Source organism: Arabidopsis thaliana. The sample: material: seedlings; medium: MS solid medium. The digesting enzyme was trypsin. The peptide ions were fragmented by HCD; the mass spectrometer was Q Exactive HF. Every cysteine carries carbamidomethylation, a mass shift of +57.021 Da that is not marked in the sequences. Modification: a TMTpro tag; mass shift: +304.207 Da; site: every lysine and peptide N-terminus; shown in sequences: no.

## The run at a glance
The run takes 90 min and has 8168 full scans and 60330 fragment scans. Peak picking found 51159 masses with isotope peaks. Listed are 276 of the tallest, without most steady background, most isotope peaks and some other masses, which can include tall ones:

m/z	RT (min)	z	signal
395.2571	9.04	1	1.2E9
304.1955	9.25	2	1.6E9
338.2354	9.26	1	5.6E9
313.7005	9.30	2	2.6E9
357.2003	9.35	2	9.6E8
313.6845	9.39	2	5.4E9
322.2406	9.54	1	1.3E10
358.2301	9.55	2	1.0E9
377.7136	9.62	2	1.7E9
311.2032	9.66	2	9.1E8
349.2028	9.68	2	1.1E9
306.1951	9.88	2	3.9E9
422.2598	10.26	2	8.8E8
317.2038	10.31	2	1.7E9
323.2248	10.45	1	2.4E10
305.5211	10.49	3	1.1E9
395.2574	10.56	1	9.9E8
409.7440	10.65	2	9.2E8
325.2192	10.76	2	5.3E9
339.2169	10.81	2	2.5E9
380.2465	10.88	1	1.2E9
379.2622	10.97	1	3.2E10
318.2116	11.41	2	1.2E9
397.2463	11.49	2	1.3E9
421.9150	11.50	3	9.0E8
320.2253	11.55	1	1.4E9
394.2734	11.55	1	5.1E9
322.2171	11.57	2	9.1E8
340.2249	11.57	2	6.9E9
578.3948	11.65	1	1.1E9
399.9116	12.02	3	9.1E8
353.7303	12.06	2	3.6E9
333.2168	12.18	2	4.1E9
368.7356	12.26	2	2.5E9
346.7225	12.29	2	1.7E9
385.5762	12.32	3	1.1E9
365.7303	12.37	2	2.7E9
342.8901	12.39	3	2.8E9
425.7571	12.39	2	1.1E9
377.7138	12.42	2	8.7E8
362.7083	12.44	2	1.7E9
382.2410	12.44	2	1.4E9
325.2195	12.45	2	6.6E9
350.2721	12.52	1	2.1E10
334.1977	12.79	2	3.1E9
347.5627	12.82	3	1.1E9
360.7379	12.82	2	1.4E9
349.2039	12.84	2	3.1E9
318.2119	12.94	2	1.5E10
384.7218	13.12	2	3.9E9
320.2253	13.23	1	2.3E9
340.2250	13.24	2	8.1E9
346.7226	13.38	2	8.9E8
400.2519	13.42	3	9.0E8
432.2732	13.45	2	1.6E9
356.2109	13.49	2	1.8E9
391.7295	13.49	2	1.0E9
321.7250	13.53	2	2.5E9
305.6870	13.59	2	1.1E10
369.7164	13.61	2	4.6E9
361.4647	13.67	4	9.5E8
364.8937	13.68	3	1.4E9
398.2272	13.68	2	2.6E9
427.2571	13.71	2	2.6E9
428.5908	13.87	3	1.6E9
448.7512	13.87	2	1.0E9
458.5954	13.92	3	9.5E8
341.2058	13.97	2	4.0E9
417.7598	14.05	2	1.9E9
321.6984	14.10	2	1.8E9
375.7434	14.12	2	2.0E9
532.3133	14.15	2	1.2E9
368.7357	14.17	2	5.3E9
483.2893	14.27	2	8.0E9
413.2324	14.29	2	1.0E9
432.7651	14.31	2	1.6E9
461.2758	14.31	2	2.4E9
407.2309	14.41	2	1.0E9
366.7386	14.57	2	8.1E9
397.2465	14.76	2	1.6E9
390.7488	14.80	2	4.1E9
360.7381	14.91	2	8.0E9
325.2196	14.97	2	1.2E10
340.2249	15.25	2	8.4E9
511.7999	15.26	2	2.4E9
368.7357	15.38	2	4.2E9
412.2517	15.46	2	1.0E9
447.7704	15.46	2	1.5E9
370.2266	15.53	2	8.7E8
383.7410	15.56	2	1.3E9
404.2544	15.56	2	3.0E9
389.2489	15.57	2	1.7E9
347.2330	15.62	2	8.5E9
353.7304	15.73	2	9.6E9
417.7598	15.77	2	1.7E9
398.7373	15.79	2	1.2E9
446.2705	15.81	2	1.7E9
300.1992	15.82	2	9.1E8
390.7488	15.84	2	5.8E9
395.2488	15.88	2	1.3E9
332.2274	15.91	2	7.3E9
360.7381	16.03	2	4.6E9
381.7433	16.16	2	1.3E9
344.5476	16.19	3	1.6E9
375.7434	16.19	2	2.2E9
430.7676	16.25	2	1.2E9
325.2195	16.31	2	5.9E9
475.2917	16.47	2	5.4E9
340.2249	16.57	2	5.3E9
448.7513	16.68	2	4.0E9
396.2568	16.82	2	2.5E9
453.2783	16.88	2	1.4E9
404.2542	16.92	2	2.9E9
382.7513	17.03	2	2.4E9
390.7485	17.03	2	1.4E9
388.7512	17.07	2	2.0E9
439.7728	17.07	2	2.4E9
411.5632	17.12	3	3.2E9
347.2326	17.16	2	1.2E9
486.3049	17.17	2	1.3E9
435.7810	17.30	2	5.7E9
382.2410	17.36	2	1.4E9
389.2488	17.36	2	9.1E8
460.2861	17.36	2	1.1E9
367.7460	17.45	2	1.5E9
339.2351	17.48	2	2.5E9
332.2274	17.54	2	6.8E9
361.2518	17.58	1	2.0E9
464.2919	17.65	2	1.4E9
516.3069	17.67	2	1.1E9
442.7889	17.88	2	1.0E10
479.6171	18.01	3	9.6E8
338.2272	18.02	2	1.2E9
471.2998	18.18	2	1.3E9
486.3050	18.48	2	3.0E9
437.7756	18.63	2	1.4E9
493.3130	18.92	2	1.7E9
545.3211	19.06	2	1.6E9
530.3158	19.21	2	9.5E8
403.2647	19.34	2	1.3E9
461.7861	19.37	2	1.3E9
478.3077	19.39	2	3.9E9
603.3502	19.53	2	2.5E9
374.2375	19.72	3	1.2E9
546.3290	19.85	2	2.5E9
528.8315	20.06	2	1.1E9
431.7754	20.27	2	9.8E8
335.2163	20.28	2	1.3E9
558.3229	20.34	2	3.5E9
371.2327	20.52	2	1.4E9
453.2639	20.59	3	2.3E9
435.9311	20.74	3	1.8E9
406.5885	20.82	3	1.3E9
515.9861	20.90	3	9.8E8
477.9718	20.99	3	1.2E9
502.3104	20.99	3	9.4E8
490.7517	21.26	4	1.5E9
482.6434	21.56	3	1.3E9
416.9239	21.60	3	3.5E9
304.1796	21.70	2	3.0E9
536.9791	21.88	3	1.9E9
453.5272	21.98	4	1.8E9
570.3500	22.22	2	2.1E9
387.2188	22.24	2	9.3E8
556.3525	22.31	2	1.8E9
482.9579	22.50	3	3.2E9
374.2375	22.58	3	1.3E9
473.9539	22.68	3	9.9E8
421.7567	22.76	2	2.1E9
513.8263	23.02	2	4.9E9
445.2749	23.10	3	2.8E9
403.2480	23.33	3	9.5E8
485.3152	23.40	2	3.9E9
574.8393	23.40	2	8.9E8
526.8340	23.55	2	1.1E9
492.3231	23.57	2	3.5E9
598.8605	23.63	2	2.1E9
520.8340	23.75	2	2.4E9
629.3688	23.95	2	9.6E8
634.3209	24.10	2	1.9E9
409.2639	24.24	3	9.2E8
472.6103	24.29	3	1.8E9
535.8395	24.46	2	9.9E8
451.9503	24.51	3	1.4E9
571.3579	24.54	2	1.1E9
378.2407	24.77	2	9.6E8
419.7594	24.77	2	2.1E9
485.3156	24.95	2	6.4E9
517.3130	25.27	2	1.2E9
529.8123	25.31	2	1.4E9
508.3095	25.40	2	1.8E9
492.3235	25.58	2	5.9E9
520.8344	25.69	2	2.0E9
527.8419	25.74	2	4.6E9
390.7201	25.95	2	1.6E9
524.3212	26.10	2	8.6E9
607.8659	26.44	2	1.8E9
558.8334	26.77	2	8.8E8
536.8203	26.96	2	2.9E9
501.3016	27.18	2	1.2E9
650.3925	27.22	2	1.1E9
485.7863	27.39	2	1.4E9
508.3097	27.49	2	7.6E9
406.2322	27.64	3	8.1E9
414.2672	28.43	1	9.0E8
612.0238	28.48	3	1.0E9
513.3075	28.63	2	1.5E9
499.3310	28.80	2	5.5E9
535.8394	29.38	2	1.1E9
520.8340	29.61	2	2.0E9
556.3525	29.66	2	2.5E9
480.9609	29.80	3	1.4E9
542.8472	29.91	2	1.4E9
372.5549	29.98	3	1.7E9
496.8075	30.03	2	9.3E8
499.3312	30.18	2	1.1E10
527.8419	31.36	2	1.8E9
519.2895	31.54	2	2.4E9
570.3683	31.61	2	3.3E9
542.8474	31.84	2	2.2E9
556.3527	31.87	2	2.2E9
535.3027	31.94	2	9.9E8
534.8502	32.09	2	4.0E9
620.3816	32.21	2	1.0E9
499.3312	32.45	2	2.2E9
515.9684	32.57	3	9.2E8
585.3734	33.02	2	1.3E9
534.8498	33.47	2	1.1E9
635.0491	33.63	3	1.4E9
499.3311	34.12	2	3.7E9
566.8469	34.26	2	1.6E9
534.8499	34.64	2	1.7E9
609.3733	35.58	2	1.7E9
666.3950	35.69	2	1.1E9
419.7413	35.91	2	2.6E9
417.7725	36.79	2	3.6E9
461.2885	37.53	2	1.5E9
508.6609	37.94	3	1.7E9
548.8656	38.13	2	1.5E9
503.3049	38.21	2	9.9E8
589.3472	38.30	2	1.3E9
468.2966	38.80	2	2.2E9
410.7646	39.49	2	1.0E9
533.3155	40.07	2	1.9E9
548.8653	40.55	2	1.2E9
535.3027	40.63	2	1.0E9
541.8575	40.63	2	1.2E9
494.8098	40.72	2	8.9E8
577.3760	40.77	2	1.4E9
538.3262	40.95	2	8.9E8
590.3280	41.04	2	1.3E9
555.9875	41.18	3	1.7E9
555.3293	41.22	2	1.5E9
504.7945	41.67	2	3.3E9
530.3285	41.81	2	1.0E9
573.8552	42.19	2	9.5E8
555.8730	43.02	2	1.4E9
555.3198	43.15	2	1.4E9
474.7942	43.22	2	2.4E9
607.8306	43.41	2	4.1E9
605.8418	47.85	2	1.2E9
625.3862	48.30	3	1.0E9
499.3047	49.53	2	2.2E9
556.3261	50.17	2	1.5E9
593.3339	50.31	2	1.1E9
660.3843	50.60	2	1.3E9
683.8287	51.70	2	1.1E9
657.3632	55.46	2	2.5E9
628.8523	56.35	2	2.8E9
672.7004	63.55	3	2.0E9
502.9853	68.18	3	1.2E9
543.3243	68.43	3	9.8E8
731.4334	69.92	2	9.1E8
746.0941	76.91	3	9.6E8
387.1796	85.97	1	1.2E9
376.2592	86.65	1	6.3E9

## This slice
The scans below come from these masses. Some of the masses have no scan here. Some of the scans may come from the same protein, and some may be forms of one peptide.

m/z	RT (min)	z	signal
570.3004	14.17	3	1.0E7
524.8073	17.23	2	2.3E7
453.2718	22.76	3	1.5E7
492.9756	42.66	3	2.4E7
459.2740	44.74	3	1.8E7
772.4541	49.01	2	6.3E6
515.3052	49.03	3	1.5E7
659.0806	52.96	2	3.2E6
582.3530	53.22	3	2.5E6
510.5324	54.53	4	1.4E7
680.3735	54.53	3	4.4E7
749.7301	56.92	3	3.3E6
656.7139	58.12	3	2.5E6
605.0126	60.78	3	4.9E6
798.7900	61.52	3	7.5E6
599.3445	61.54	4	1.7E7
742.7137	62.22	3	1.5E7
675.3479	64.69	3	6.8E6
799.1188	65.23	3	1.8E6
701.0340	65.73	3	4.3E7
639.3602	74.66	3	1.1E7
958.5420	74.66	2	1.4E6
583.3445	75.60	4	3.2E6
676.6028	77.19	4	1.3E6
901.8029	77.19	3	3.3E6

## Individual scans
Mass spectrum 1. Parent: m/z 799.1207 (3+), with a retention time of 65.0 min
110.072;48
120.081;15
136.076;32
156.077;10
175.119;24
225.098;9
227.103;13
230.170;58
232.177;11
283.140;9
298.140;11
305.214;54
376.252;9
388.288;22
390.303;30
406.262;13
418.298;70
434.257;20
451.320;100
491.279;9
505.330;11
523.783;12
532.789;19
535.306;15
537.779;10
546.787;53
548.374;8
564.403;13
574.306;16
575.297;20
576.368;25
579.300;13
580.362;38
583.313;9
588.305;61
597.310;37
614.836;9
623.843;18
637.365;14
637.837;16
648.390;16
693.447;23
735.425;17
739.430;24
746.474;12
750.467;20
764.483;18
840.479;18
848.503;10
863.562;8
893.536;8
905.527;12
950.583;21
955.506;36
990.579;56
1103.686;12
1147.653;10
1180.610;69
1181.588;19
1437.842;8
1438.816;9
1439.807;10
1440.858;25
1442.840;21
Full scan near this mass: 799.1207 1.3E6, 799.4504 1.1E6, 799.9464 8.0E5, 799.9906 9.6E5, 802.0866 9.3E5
Identified fragments: y1+ = 451.320 | b8-H2O++ = 588.305 | y6+ = 990.579 | cleaved tag = 305.214 | b7++ = 546.787 | Imm-H = 110.072 | y2+ = 580.362 | b8++ = 597.310 | b6+ = 955.506 | Imm-Y = 136.076 | b3+ = 576.368 | b4+ = 739.430 | y3+ = 693.447 | b5+ = 840.479 | y4+ = 764.483 | b9-H2O++ = 637.837 | internal-PE = 227.103 | b1+ = 406.262 | y4-H2O+ = 746.474 | b2+ = 505.330 | internal-PEA = 298.140 | b7-H2O++ = 537.779 | a3+ = 548.374
Peptide call: TVAYTN[Deamidated]HTVLPEALEK
Certainty: 99%
Protein: Alpha-glucan phosphorylase 1 (PHS1, Q9LIB2) (or a close relative)

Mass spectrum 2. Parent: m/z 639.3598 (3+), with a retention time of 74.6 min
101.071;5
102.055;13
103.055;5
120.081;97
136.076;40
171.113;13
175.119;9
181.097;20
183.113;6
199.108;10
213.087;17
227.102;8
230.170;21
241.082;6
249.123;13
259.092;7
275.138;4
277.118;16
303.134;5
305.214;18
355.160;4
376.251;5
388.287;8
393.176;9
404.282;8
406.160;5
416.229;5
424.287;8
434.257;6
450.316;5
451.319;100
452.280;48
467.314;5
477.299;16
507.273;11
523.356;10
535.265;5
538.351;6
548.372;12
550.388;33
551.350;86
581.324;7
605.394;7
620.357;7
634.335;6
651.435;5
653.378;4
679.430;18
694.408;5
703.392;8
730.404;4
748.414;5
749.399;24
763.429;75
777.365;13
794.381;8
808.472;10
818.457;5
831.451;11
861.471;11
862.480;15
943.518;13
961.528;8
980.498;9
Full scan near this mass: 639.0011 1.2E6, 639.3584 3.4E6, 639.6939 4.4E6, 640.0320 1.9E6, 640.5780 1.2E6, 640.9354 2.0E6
Identified fragments: y1+ = 451.319 | Imm-F = 120.081 | b2+ = 551.350 | b4+ = 763.429 | b1+ = 452.280 | y2+ = 550.388 | internal-PT-H2O = 181.097 | cleaved tag = 305.214 | y3+ = 679.430 | internal-PD = 213.087 | internal-FE = 277.118 | Imm-E = 102.055 | internal-TF = 249.123 | b6-H2O+ = 943.518 | internal-PT-CO = 171.113 | internal-PT = 199.108 | y4+ = 808.472 | a2+ = 523.356 | a1+ = 424.287 | b6+ = 961.528 | internal-EE = 259.092 | internal-EE-H2O = 241.082 | internal-FEE = 406.160
Peptide call: FVPDPTFEEVK
Certainty: 99%
Protein: Alpha-glucan phosphorylase 1 (PHS1, Q9LIB2)

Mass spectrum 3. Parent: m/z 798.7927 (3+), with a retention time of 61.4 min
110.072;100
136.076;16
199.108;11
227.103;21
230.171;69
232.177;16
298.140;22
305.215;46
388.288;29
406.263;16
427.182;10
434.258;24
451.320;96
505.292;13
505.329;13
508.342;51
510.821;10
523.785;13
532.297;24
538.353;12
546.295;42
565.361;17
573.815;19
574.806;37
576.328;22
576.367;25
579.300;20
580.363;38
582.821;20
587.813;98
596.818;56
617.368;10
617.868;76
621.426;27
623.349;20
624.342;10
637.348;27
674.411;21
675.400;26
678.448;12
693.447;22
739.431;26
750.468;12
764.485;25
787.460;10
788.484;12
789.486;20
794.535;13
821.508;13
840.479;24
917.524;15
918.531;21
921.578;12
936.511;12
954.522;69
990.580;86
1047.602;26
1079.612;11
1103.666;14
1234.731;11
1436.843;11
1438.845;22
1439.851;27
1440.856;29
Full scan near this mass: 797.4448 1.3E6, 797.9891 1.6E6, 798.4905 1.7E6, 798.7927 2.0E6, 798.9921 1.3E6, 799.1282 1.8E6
Against scan 1, the neutral mass is about 0.98 Da lighter. Recurring here: that scan's b3+, b4+, b5+, y1+, y2+, y3+, y4+ and y6+. Shifted by that mass, divided by the ion's charge: scan 1's b6+ to 954.522, b7++ to 546.295, b8++ to 596.818.
Identified fragments: Imm-H = 110.072 | b8-H2O++ = 587.813 | y1+ = 451.320 | y6+ = 990.580 | b6+ = 954.522 | b8++ = 596.818 | cleaved tag = 305.215 | b7++ = 546.295 | y2+ = 580.363 | b9-H2O++ = 637.348 | b4+ = 739.431 | y4+ = 764.485 | b3+ = 576.367 | b5+ = 840.479 | internal-PEA = 298.140 | y3+ = 693.447 | internal-PE = 227.103 | Imm-Y = 136.076 | b1+ = 406.263 | y7+ = 1103.666 | b2+ = 505.329 | b6-H2O+ = 936.511 | internal-PE-CO = 199.108
Peptide call: TVAYTNHTVLPEALEK
Certainty: 99%
Protein: Alpha-glucan phosphorylase 1 (PHS1, Q9LIB2) (or a close relative)
Apparently also in the isolation window: EAAVLELNK, charge 2, m/z 797.99; its peaks: b2+ = 505.292 | y2+ = 565.361 | b3+ = 576.328 | b4+ = 675.400 | y3+ = 678.448 | b5+ = 788.484 | b6+ = 917.524

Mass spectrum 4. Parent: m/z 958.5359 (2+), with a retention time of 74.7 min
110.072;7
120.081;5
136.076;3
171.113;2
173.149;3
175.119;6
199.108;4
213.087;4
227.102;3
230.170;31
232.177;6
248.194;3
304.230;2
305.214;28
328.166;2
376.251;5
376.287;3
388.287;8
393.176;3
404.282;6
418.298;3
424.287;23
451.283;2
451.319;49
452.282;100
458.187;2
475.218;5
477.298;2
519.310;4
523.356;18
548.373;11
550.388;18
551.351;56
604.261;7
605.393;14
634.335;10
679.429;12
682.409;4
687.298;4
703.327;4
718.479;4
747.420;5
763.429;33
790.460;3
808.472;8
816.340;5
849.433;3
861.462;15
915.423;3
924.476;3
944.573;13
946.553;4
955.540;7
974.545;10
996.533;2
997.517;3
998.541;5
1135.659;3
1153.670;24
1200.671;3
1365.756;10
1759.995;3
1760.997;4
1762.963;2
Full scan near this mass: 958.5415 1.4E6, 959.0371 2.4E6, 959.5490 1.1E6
The same neutral mass as scan 2, in a different charge state and at about the same time. Recurring here: that scan's b1+, b2+, b4+, y1+, y2+, y3+ and y4+.
Identified fragments: b1+ = 452.282 | b2+ = 551.351 | y1+ = 451.319 | b4+ = 763.429 | cleaved tag = 305.214 | a1+ = 424.287 | y2+ = 550.388 | a2+ = 523.356 | y3+ = 679.429 | y4+ = 808.472 | internal-PTFEE = 604.261 | y5+ = 955.540 | Imm-F = 120.081 | internal-PTFE = 475.218 | internal-PD = 213.087 | internal-PT = 199.108 | internal-PTFEEV = 703.327 | internal-PDPTFE = 687.298 | y4-H2O+ = 790.460 | internal-PT-CO = 171.113
Peptide call: FVPDPTFEEVK
Certainty: 99%
Protein: Alpha-glucan phosphorylase 1 (PHS1, Q9LIB2)

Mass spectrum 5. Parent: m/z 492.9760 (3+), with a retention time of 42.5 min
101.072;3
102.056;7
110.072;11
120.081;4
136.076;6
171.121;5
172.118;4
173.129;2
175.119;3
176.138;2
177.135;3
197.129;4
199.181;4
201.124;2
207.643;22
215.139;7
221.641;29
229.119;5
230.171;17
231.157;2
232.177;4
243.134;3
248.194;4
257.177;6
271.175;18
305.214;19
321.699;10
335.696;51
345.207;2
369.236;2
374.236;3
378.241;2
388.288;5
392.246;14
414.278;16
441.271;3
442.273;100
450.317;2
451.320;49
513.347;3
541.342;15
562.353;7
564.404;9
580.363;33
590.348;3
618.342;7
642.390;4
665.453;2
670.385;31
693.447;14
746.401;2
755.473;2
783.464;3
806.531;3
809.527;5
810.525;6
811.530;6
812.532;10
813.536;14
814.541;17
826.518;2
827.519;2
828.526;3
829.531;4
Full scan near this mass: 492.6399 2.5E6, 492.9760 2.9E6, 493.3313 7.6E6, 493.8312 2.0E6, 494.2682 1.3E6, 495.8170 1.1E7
Identified fragments: b1+ = 442.273 | b3++ = 335.696 | y1+ = 451.320 | y2+ = 580.363 | b3+ = 670.385 | b1++ = 221.641 | cleaved tag = 305.214 | b2++ = 271.175 | a1+ = 414.278 | b2+ = 541.342 | y3+ = 693.447 | Imm-H = 110.072 | y2-H2O+ = 562.353 | Imm-E = 102.056 | internal-EI-CO = 215.139 | internal-VE = 229.119 | a3+ = 642.390 | a2+ = 513.347 | b4+ = 783.464 | internal-EI = 243.134 | y4+ = 806.531 | internal-VE-CO = 201.124 | a4+ = 755.473
Peptide call: HVEIIEK isolated at M+1
Certainty: 98%
Protein: Alpha-glucan phosphorylase 1 (PHS1, Q9LIB2)

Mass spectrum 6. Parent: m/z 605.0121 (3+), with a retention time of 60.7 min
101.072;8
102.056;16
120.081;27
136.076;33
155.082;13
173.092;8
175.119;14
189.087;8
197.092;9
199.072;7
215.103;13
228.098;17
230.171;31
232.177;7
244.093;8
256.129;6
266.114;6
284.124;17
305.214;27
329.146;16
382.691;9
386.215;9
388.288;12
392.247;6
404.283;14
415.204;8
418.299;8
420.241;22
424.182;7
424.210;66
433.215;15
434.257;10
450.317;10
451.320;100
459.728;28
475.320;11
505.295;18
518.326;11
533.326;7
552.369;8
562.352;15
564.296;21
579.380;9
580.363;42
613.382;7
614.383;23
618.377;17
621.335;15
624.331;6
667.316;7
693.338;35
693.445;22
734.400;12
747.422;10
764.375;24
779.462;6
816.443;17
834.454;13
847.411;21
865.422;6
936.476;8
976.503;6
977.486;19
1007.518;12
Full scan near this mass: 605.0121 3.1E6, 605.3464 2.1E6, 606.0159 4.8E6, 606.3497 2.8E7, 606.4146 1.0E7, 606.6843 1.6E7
Identified fragments: y1+ = 451.320 | y2+ = 580.363 | b4+ = 693.338 | cleaved tag = 305.214 | b5+ = 764.375 | y3+ = 693.445 | b3+ = 564.296 | b6-H2O+ = 847.411 | Imm-E = 102.056 | y2-H2O+ = 562.352 | b1+ = 392.247 | b6+ = 865.422
Peptide call: SGDEATAALLEK
Certainty: 99%
Protein: Protein CHLOROPLAST J-LIKE DOMAIN 1, chloroplastic (CJD1, Q93WG3)

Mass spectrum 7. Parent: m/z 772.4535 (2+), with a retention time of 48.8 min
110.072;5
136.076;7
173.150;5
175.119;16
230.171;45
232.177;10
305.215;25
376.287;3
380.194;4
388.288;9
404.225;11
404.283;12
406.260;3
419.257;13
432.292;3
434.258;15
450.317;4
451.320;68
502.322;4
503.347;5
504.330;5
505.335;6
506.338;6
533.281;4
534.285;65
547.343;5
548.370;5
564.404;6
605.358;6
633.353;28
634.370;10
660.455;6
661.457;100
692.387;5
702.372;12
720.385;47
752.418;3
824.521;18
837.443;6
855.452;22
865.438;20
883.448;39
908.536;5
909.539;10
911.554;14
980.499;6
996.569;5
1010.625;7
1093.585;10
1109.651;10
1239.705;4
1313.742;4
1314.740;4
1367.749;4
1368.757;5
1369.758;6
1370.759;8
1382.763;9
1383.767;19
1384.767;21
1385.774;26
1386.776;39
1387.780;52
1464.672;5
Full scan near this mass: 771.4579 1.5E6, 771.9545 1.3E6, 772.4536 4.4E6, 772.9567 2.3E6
Identified fragments: y3+ = 661.457 | y1+ = 451.320 | b2+ = 534.285 | b4+ = 720.385 | b5+ = 883.448 | b3+ = 633.353 | cleaved tag = 305.215 | a5+ = 855.452 | b5-H2O+ = 865.438 | y4+ = 824.521 | y5+ = 911.554 | b1+ = 419.257 | b4-H2O+ = 702.372 | b7+ = 1093.585 | y6+ = 1010.625 | Imm-Y = 136.076 | b6+ = 980.499 | y2+ = 564.404 | a3+ = 605.358 | a4+ = 692.387
Peptide call: NDVSYPIK
Certainty: 99%
Protein: Alpha-glucan phosphorylase 1 (PHS1, Q9LIB2)

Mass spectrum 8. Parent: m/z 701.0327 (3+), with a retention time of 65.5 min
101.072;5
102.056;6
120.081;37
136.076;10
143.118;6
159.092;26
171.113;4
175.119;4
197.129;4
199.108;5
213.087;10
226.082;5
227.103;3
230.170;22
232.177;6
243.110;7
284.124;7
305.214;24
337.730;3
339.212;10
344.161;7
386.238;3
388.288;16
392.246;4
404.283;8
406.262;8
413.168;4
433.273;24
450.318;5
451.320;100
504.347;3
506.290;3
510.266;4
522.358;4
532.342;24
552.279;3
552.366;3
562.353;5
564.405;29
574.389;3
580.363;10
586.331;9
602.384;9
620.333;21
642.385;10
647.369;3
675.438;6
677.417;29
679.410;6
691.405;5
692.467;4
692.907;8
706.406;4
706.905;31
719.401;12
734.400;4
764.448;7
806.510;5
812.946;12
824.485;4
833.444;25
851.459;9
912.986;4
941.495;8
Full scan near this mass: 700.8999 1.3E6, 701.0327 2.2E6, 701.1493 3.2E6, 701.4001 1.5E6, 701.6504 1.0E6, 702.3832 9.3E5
Identified fragments: y1+ = 451.320 | Imm-F = 120.081 | y3+ = 677.417 | Imm-W = 159.092 | b6+ = 833.444 | cleaved tag = 305.214 | b4+ = 620.333 | b5+ = 719.401 | y2+ = 580.363 | y3++ = 339.212 | Imm-E = 102.056 | y2-H2O+ = 562.353 | internal-PE-CO = 199.108 | a5+ = 691.405 | y4+ = 824.485 | b1+ = 392.246 | b3+ = 506.290 | internal-PE = 227.103
Peptide call: SGGNVNWEEFPEK
Certainty: 99%
Protein: Alpha-glucan phosphorylase 1 (PHS1, Q9LIB2)

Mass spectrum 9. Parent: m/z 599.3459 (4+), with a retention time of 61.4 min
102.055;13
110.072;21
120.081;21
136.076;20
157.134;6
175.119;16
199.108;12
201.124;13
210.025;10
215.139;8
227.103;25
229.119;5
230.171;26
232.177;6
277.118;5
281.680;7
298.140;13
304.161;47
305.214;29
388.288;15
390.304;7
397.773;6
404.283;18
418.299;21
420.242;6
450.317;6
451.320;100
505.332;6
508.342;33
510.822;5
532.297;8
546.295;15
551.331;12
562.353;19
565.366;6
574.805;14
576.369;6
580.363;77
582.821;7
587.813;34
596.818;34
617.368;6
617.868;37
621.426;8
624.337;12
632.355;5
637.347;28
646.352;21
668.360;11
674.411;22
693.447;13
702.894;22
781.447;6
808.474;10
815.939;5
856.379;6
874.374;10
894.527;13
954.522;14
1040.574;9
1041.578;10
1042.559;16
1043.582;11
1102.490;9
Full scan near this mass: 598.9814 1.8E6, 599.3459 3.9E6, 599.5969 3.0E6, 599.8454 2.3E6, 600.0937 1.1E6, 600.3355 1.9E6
Same neutral mass as scan 3, in a different charge state and at about the same time. Shared peaks include that scan's b2+, b3+, b6+, b7++, b8++, y1+, y2+ and y3+.
Identified fragments: y1+ = 451.320 | y2+ = 580.363 | b8-H2O++ = 587.813 | b8++ = 596.818 | cleaved tag = 305.214 | b9-H2O++ = 637.347 | internal-PE = 227.103 | b10++ = 702.894 | Imm-H = 110.072 | b9++ = 646.352 | Imm-Y = 136.076 | y2-H2O+ = 562.353 | b7++ = 546.295 | b6+ = 954.522 | internal-TV = 201.124 | internal-PEA = 298.140 | y3+ = 693.447 | Imm-E = 102.055 | internal-PE-CO = 199.108 | y2-H2O++ = 281.680 | b3+ = 576.369 | b2+ = 505.332 | b12++ = 815.939
Peptide call: TVAYTNHTVLPEALEK
Certainty: 98%
Protein: Alpha-glucan phosphorylase 1 (PHS1, Q9LIB2) (or a close relative)

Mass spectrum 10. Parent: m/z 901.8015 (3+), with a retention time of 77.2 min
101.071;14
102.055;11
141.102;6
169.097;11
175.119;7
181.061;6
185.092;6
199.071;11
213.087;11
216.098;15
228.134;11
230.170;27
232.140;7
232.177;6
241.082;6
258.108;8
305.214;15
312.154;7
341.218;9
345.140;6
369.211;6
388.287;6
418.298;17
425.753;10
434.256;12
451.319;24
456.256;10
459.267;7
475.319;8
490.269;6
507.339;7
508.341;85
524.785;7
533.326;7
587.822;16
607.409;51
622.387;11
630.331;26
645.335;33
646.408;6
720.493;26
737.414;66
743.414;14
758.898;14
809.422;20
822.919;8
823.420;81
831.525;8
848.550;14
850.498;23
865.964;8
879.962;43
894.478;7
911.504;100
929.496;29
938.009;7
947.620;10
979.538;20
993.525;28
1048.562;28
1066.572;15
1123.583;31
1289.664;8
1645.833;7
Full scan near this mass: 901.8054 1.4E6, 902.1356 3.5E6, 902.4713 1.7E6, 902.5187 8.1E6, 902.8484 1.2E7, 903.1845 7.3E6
Identified fragments: y10+ = 911.504 | b4+ = 737.414 | y12+ = 1123.583 | b7-H2O+ = 1048.562 | y7+ = 630.331 | b5+ = 850.498 | b6+ = 979.538 | b1+ = 418.298 | b7+ = 1066.572 | cleaved tag = 305.214 | Imm-Q = 101.071 | y8+ = 743.414 | internal-GGL = 228.134 | Imm-E = 102.055 | b3+ = 622.387 | y10++ = 456.256 | b2+ = 475.319 | y2+ = 232.140 | y1+ = 175.119 | y10-NH3+ = 894.478 | y5+ = 459.267 | internal-SQE = 345.140
Peptide call: LGFDLESVASQEPDPALGNGGLGR
Certainty: 99%
Protein: Alpha-glucan phosphorylase 1 (PHS1, Q9LIB2)
Apparently also in the isolation window: EVLQREDDLNEIVQLVGK, charge 3, m/z 902.52; its peaks: y1+ = 451.319 | y2+ = 508.341 | b2+ = 533.326 | y3+ = 607.409 | b3+ = 646.408 | y4+ = 720.493 | y5+ = 848.550 | y6+ = 947.620 | b8+ = 1289.664 | b11+ = 1645.833

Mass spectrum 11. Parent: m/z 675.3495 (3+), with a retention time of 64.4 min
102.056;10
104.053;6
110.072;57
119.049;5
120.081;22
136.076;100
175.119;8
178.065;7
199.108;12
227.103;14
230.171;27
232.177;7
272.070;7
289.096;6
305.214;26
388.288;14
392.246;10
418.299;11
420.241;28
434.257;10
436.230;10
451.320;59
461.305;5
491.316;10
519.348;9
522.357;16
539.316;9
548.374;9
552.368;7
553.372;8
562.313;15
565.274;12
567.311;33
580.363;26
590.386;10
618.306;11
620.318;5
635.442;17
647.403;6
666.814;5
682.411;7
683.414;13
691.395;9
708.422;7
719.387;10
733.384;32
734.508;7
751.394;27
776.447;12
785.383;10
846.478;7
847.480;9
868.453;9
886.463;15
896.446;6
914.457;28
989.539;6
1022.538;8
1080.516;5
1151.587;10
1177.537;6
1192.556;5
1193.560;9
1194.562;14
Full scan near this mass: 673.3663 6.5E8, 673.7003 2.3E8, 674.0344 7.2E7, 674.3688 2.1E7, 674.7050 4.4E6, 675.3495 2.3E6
Identified fragments: Imm-Y = 136.076 | y1+ = 451.320 | b2+ = 567.311 | b4-H2O+ = 733.384 | b1+ = 420.241 | b5+ = 914.457 | b4+ = 751.394 | y2+ = 580.363 | cleaved tag = 305.214 | Imm-F = 120.081 | a5+ = 886.463 | Imm-E = 102.056 | a1+ = 392.246 | a2+ = 539.316 | y3-NH3+ = 691.395 | y4+ = 868.453 | y3+ = 708.422 | internal-CQ = 289.096 | b5-H2O+ = 896.446
Peptide call: DFPSYIECQEK
Certainty: 99%
Protein: Alpha-glucan phosphorylase 1 (PHS1, Q9LIB2)

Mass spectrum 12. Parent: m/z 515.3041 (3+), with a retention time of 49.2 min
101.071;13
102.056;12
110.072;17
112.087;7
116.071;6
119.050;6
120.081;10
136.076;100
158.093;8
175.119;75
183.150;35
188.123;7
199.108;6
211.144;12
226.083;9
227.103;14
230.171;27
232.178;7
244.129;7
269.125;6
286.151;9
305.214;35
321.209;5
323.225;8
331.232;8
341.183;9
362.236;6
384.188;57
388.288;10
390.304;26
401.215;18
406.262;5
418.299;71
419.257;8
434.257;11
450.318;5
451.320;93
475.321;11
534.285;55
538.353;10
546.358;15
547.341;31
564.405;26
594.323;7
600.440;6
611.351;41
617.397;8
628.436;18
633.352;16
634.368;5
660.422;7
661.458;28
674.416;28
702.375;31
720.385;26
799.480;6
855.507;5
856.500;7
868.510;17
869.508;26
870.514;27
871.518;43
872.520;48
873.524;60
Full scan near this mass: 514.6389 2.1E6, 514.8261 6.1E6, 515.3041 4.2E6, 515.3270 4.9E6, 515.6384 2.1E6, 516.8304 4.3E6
Same neutral mass as scan 7, at another charge and at about the same time. The peaks in common include that scan's b1+, b2+, b3+, b4+, y1+, y2+ and y3+.
Identified fragments: Imm-Y = 136.076 | y1+ = 451.320 | b2+ = 534.285 | cleaved tag = 305.214 | b4-H2O+ = 702.375 | y3+ = 661.458 | y2+ = 564.405 | b4+ = 720.385 | b3+ = 633.352 | y3++ = 331.232 | b1+ = 419.257
Peptide call: NDVSYPIK
Certainty: 99%
Protein: Alpha-glucan phosphorylase 1 (PHS1, Q9LIB2)

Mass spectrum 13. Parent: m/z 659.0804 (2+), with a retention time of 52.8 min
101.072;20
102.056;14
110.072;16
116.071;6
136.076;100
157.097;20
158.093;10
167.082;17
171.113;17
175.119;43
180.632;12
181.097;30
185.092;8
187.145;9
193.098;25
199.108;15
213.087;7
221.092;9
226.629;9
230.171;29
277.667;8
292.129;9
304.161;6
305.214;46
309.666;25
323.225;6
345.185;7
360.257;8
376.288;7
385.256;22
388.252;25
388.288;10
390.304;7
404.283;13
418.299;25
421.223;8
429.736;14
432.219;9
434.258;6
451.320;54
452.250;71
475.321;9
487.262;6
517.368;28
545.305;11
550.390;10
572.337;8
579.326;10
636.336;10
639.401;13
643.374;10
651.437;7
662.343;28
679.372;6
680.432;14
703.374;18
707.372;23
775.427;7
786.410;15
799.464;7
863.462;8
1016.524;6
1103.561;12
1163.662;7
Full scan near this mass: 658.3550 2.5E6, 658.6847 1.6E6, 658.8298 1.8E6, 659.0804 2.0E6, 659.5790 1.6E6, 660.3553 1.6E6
Identified fragments: nothing assigned
Peptide call: no confident match

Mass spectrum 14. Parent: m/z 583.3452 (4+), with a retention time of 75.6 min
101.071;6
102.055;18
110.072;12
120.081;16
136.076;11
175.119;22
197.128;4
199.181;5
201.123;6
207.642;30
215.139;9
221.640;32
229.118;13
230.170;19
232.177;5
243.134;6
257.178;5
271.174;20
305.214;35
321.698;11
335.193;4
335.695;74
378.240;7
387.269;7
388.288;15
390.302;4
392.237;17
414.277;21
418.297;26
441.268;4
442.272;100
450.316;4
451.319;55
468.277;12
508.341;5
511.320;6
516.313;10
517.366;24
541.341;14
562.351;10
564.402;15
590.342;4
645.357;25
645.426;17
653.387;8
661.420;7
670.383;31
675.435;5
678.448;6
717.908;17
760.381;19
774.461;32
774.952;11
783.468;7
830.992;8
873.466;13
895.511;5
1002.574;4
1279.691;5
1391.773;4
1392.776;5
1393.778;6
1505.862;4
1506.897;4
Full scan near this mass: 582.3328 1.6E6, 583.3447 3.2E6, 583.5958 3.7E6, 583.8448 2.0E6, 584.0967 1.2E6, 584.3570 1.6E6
Identified fragments: b1+ = 442.272 | b3++ = 335.695 | cleaved tag = 305.214 | b1++ = 221.640 | b3+ = 670.383 | y5+ = 645.357 | y1+ = 175.119 | a1+ = 414.277 | b2++ = 271.174 | y6+ = 760.381 | Imm-E = 102.055 | b4++ = 392.237 | y9++ = 717.908 | b2+ = 541.341 | y7+ = 873.466 | internal-VE = 229.118 | Imm-H = 110.072 | y4+ = 516.313 | internal-EK = 562.351 | internal-EI-CO = 215.139 | y8++ = 653.387 | y11++ = 830.992 | y3+ = 387.269 | b4+ = 783.468 | internal-KID = 661.420 | internal-EI = 243.134 | internal-VE-CO = 201.123 | internal-IEK = 675.435 | y12++ = 895.511
Peptide call: HVEIIEKIDEELVR
Certainty: 99%
Protein: Alpha-glucan phosphorylase 1 (PHS1, Q9LIB2)

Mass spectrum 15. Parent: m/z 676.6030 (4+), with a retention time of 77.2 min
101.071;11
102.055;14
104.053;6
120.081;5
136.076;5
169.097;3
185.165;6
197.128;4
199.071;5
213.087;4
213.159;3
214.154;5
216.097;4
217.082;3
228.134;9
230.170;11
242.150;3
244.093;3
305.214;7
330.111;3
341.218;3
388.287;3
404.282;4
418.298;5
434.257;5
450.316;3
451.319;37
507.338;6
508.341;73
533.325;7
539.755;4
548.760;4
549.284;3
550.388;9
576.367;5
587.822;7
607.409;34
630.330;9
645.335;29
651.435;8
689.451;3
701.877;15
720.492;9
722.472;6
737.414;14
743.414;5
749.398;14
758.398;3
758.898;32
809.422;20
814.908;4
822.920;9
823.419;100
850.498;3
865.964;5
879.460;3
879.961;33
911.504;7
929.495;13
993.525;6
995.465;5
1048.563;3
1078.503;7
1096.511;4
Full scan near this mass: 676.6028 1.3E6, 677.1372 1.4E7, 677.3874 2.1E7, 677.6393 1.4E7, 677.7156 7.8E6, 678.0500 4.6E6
The same neutral mass as scan 10, in a different charge state and at about the same time. Shared peaks include that scan's b1+, b4+, b5+, y7+, y8+ and y10+.
Identified fragments: Imm-E = 102.055 | b4+ = 737.414 | Imm-Q = 101.071 | y7+ = 630.330 | y10+ = 911.504 | cleaved tag = 305.214 | Imm-F = 120.081 | b1+ = 418.298 | y8+ = 743.414 | b5+ = 850.498 | b7-H2O+ = 1048.563
Peptide call: LGFDLESVASQEPDPALGNGGLGR
Certainty: 90%
Protein: Alpha-glucan phosphorylase 1 (PHS1, Q9LIB2)

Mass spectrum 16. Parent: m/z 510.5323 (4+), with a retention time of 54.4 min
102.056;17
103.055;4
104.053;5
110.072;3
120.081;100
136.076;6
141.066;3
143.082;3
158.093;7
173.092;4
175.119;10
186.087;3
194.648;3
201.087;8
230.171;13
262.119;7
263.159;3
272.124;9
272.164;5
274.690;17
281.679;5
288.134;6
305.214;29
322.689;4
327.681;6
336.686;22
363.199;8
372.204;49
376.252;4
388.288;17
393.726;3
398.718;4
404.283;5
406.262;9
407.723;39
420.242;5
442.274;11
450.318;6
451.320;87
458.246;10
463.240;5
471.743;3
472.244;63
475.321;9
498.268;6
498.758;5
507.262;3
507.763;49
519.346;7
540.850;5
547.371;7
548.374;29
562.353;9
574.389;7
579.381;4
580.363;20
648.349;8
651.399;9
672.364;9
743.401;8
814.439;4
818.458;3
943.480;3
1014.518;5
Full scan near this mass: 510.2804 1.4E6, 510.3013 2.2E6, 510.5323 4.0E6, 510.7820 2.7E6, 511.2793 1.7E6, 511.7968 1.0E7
Identified fragments: Imm-F = 120.081 | y1+ = 451.320 | b6++ = 472.244 | b7++ = 507.763 | b4++ = 372.204 | b5++ = 407.723 | cleaved tag = 305.214 | b3++ = 336.686 | y2+ = 580.363 | Imm-E = 102.056 | b1+ = 442.274 | y2-H2O+ = 562.353 | y3+ = 651.399 | b3+ = 672.364 | internal-EAA = 272.124 | b4-H2O++ = 363.199 | b4+ = 743.401 | internal-EA = 201.087 | internal-NA-CO = 158.093 | internal-FN = 262.119 | b3-H2O++ = 327.681 | b7-H2O++ = 498.758 | b6-H2O++ = 463.240 | y2-H2O++ = 281.679 | b2++ = 272.164 | b7+ = 1014.518 | b5-H2O++ = 398.718 | internal-EA-CO = 173.092 | b5+ = 814.439 | b2-H2O++ = 263.159 | internal-AA = 143.082 | Imm-H = 110.072 | b6+ = 943.480 | internal-NA = 186.087
Peptide call: HTEAAEALFNAEK
Certainty: 99%
Protein: Alpha-glucan phosphorylase 1 (PHS1, Q9LIB2)

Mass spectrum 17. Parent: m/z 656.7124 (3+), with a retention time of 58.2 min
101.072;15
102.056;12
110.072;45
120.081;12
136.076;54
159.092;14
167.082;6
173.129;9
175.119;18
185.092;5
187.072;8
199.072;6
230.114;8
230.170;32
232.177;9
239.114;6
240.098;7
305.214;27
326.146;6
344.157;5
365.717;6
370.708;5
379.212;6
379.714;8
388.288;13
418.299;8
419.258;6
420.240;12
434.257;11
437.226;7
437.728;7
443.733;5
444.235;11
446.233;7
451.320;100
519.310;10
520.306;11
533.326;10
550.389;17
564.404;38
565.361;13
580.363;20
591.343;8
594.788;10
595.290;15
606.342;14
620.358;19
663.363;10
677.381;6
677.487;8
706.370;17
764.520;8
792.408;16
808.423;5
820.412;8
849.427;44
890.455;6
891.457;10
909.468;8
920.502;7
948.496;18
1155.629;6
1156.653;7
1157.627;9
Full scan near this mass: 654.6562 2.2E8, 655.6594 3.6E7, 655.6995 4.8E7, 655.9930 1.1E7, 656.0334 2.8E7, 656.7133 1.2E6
Identified fragments: y1+ = 451.320 | b6+ = 849.427 | y2+ = 564.404 | cleaved tag = 305.214 | b7+ = 948.496 | b5+ = 792.408 | Imm-Q = 101.072 | b3+ = 606.342 | b1+ = 420.240 | Imm-E = 102.056 | b2+ = 519.310 | b4+ = 663.363 | y3+ = 677.487 | y4+ = 764.520 | a7+ = 920.502 | internal-QQS-H2O = 326.146 | internal-QQS = 344.157
Peptide call: DVSGEGVQQSLLK
Certainty: 99%
Protein: CLP protease regulatory subunit CLPX2, mitochondrial (CLPX2, F4K7F6)

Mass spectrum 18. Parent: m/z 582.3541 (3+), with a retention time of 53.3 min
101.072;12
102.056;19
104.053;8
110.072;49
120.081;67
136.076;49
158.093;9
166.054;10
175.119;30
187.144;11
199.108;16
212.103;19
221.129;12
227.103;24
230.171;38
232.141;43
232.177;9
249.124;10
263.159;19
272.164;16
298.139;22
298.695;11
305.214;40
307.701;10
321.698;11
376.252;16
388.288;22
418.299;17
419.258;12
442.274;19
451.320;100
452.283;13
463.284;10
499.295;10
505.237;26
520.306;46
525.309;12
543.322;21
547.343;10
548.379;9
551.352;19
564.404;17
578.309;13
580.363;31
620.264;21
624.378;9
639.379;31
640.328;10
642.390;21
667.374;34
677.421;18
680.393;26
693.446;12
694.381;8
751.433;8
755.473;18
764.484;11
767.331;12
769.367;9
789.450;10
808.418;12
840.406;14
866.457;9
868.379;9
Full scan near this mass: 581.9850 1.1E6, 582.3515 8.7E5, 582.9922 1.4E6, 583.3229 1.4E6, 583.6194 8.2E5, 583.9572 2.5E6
Relative to scan 9, this peptide measures about 649.31 Da lighter. The peaks in common include scan 9's y1+, y2+ and y3+. Moved by the same mass, divided by the ion's charge: scan 9's b8++ to 272.164 (b2++ here), b9++ to 321.698 (b3++ here).
Identified fragments: y1+ = 451.320 | Imm-H = 110.072 | cleaved tag = 305.214 | y2+ = 580.363 | internal-PEA = 298.139 | b2+ = 543.322 | b3+ = 642.390 | b2-H2O++ = 263.159 | Imm-E = 102.056 | b1+ = 442.274 | b4+ = 755.473 | b2++ = 272.164 | y3+ = 693.446 | b2-H2O+ = 525.309 | b3++ = 321.698 | y4+ = 764.484 | b3-H2O+ = 624.378
Peptide call: HTVLPEALEK
Certainty: 99%
Protein: Alpha-glucan phosphorylase 1 (PHS1, Q9LIB2) (or a close relative)

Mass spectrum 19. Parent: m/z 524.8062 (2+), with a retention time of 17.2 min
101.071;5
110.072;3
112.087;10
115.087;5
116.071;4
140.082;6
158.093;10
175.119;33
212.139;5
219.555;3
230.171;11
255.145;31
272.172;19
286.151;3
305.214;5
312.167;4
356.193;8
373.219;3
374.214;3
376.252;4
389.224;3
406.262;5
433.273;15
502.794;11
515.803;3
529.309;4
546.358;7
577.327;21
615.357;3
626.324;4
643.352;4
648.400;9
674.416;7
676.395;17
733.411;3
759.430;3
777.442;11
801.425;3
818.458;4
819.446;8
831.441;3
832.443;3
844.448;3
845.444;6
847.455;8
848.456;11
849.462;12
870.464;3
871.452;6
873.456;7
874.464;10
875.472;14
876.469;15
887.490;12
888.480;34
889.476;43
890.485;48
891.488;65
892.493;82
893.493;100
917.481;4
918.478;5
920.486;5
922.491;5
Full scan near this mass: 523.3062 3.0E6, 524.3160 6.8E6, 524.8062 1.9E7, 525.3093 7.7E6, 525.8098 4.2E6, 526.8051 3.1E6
Identified fragments: y1+ = 175.119 | y2-NH3+ = 255.145 | b3+ = 577.327 | y2+ = 272.172 | b4+ = 676.395 | b5+ = 777.442 | y1-NH3+ = 158.093 | Imm-R-NH3 = 112.087 | a4+ = 648.400 | y3-NH3+ = 356.193 | b1+ = 406.262 | cleaved tag = 305.214 | y6+ = 643.352 | y5+ = 529.309 | y6-NH3+ = 626.324 | p-H2O++ = 515.803 | y3+ = 373.219 | b5-H2O+ = 759.430
Peptide call: TNGVTPR
Certainty: 99%
Protein: Alpha-glucan phosphorylase 1 (PHS1, Q9LIB2)

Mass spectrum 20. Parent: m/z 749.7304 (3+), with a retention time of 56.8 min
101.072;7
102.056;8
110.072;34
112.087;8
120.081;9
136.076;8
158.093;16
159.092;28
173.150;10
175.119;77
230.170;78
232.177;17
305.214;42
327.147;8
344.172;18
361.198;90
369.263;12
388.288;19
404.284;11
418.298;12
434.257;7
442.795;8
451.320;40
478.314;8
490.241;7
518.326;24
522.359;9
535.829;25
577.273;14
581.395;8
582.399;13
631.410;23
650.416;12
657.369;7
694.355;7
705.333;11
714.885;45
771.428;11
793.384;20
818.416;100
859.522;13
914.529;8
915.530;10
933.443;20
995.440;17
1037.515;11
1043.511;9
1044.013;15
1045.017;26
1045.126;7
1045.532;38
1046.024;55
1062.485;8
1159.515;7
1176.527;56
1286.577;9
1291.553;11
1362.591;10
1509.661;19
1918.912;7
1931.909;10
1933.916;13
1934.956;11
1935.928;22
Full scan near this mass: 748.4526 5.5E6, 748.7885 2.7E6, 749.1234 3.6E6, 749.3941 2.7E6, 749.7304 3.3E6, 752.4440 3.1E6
Identified fragments: y6+ = 818.416 | y2+ = 361.198 | y1+ = 175.119 | y9+ = 1176.527 | b7++ = 714.885 | cleaved tag = 305.214 | Imm-W = 159.092 | b4++ = 535.829 | y7+ = 933.443 | y12+ = 1509.661 | y2-NH3+ = 344.172 | y1-NH3+ = 158.093 | y4+ = 577.273 | b1++ = 369.263 | y10+ = 1291.553 | y5+ = 705.333 | b8++ = 771.428 | y11+ = 1362.591 | Imm-F = 120.081 | Imm-E = 102.056 | b3++ = 478.314 | Imm-R-NH3 = 112.087 | b2++ = 442.795 | y8+ = 1062.485 | Imm-Q = 101.072 | b6++ = 657.369 | y3+ = 490.241
Peptide call: KFADNEDLQSEWR isolated at M+1
Certainty: 99%
Protein: Alpha-glucan phosphorylase 1 (PHS1, Q9LIB2)

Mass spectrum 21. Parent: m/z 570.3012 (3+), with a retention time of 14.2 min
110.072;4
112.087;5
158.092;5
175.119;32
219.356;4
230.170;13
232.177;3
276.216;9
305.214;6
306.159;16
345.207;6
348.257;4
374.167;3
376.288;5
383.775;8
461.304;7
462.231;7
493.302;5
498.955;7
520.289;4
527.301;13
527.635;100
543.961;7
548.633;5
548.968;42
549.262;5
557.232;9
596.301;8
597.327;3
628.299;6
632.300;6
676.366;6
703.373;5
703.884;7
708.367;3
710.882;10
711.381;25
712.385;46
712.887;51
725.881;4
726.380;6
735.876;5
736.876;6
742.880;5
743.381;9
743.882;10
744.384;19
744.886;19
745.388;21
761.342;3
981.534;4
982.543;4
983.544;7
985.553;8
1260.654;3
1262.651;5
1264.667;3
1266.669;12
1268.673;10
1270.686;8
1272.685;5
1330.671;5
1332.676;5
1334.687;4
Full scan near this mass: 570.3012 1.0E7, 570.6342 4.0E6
Identified fragments: p-CH4SO+++ = 548.968 | y1+ = 175.119 | y4+ = 462.231 | cleaved tag = 305.214 | y6-CH4SO+ = 632.300 | y1-NH3+ = 158.092 | Imm-R-NH3 = 112.087 | b7++ = 703.373 | y5+ = 549.262 | y3-NH3+ = 374.167 | y7-CH4SO+ = 761.342
Peptide call: M[Oxidation]KEM[Oxidation]SASER
Certainty: 70%
Alternatives: other, probability 30%
Protein: Alpha-glucan phosphorylase 1 (PHS1, Q9LIB2), if the peptide is right

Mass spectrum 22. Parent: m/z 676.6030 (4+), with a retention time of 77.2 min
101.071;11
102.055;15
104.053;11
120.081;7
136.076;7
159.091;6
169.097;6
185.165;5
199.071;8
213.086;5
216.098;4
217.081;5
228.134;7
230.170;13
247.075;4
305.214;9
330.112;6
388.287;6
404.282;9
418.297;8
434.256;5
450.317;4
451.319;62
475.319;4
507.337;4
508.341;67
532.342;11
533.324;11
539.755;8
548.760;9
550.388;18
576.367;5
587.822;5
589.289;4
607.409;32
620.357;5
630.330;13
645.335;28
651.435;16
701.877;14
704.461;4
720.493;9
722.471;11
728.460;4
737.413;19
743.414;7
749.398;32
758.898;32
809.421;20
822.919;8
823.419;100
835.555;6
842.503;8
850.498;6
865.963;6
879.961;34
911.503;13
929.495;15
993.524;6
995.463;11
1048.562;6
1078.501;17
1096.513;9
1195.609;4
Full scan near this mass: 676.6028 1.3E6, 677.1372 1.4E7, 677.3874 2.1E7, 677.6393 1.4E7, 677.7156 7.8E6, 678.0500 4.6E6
The same precursor as scan 15 and at about the same time. Shared peaks include scan 15's b1+, b4+, b5+, y7+, y8+ and y10+.
Identified fragments: b4+ = 737.413 | Imm-E = 102.055 | y10+ = 911.503 | y7+ = 630.330 | Imm-Q = 101.071 | cleaved tag = 305.214 | b1+ = 418.297 | Imm-F = 120.081 | y8+ = 743.414 | b5+ = 850.498 | b7-H2O+ = 1048.562 | b2+ = 475.319
Peptide call: LGFDLESVASQEPDPALGNGGLGR
Certainty: 90%
Protein: Alpha-glucan phosphorylase 1 (PHS1, Q9LIB2)

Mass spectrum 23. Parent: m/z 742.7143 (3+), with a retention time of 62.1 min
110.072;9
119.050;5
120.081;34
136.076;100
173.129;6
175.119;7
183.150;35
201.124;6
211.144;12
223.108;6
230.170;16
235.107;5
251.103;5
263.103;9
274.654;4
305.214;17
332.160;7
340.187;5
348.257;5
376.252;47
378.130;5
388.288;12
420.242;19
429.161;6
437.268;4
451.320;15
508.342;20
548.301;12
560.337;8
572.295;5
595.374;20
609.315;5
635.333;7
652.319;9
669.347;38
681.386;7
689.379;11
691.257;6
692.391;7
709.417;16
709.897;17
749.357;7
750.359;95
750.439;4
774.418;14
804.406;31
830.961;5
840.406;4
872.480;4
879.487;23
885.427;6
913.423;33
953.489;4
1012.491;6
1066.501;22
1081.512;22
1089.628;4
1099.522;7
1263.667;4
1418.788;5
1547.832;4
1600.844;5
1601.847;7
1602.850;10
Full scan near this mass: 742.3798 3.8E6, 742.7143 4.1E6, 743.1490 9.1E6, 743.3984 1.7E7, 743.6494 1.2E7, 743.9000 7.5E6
Identified fragments: Imm-Y = 136.076 | b1+ = 376.252 | Imm-F = 120.081 | b5+ = 804.406 | b7+ = 1066.501 | y2+ = 508.342 | y3+ = 595.374 | cleaved tag = 305.214 | y4+ = 709.417 | y1+ = 451.320 | b4+ = 689.379 | b3+ = 560.337 | y4-NH3+ = 692.391 | internal-PSEDFD = 691.257 | internal-PSED = 429.161 | a1+ = 348.257 | internal-DFD = 378.130 | y5+ = 872.480
Peptide call: APSEDFDLSSYNSGK isolated at M+1
Certainty: 99%
Protein: Alpha-glucan phosphorylase 1 (PHS1, Q9LIB2)

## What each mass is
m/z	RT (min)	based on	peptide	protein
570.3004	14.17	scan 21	M[Oxidation]KEM[Oxidation]SASER (uncertain)	PHS1, if the peptide is right
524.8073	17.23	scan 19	TNGVTPR	PHS1
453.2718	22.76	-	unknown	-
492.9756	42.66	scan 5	HVEIIEK isolated at M+1	PHS1
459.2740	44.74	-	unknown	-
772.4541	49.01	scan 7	NDVSYPIK	PHS1
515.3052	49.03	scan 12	NDVSYPIK	PHS1
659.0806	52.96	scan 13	unknown	-
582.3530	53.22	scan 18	HTVLPEALEK	PHS1 (or a close relative)
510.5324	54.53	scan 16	HTEAAEALFNAEK	PHS1
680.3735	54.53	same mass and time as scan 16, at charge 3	HTEAAEALFNAEK	PHS1
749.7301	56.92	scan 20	KFADNEDLQSEWR isolated at M+1	PHS1
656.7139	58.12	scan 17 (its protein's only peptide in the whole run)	DVSGEGVQQSLLK	CLPX2 (rests on one peptide)
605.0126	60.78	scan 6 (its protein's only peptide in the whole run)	SGDEATAALLEK	CJD1 (rests on one peptide)
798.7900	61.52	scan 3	TVAYTNHTVLPEALEK	PHS1 (or a close relative)
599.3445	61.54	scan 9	TVAYTNHTVLPEALEK	PHS1 (or a close relative)
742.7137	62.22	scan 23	APSEDFDLSSYNSGK isolated at M+1	PHS1
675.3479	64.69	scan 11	DFPSYIECQEK	PHS1
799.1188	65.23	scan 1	TVAYTN[Deamidated]HTVLPEALEK	PHS1 (or a close relative)
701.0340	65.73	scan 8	SGGNVNWEEFPEK	PHS1
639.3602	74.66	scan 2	FVPDPTFEEVK	PHS1
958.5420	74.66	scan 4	FVPDPTFEEVK	PHS1
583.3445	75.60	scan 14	HVEIIEKIDEELVR	PHS1
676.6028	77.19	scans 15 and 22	LGFDLESVASQEPDPALGNGGLGR	PHS1
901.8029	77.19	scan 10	LGFDLESVASQEPDPALGNGGLGR	PHS1

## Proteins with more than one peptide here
- Scans 1, 2, 3, 4, 5, 7, 8, 9, 10, 11, 12, 14, 15, 16, 18, 19, 20, 22 and 23: 13 peptides of Alpha-glucan phosphorylase 1 (PHS1, Q9LIB2). These scans cover residues 184-207, 263-270, 318-345, 386-398, 437-452, 465-478, 606-612, 647-659, 858-868 and 905-915 of its 962 residues. 2 of the peptides could also come from a close relative. Scan 21 may belong here too.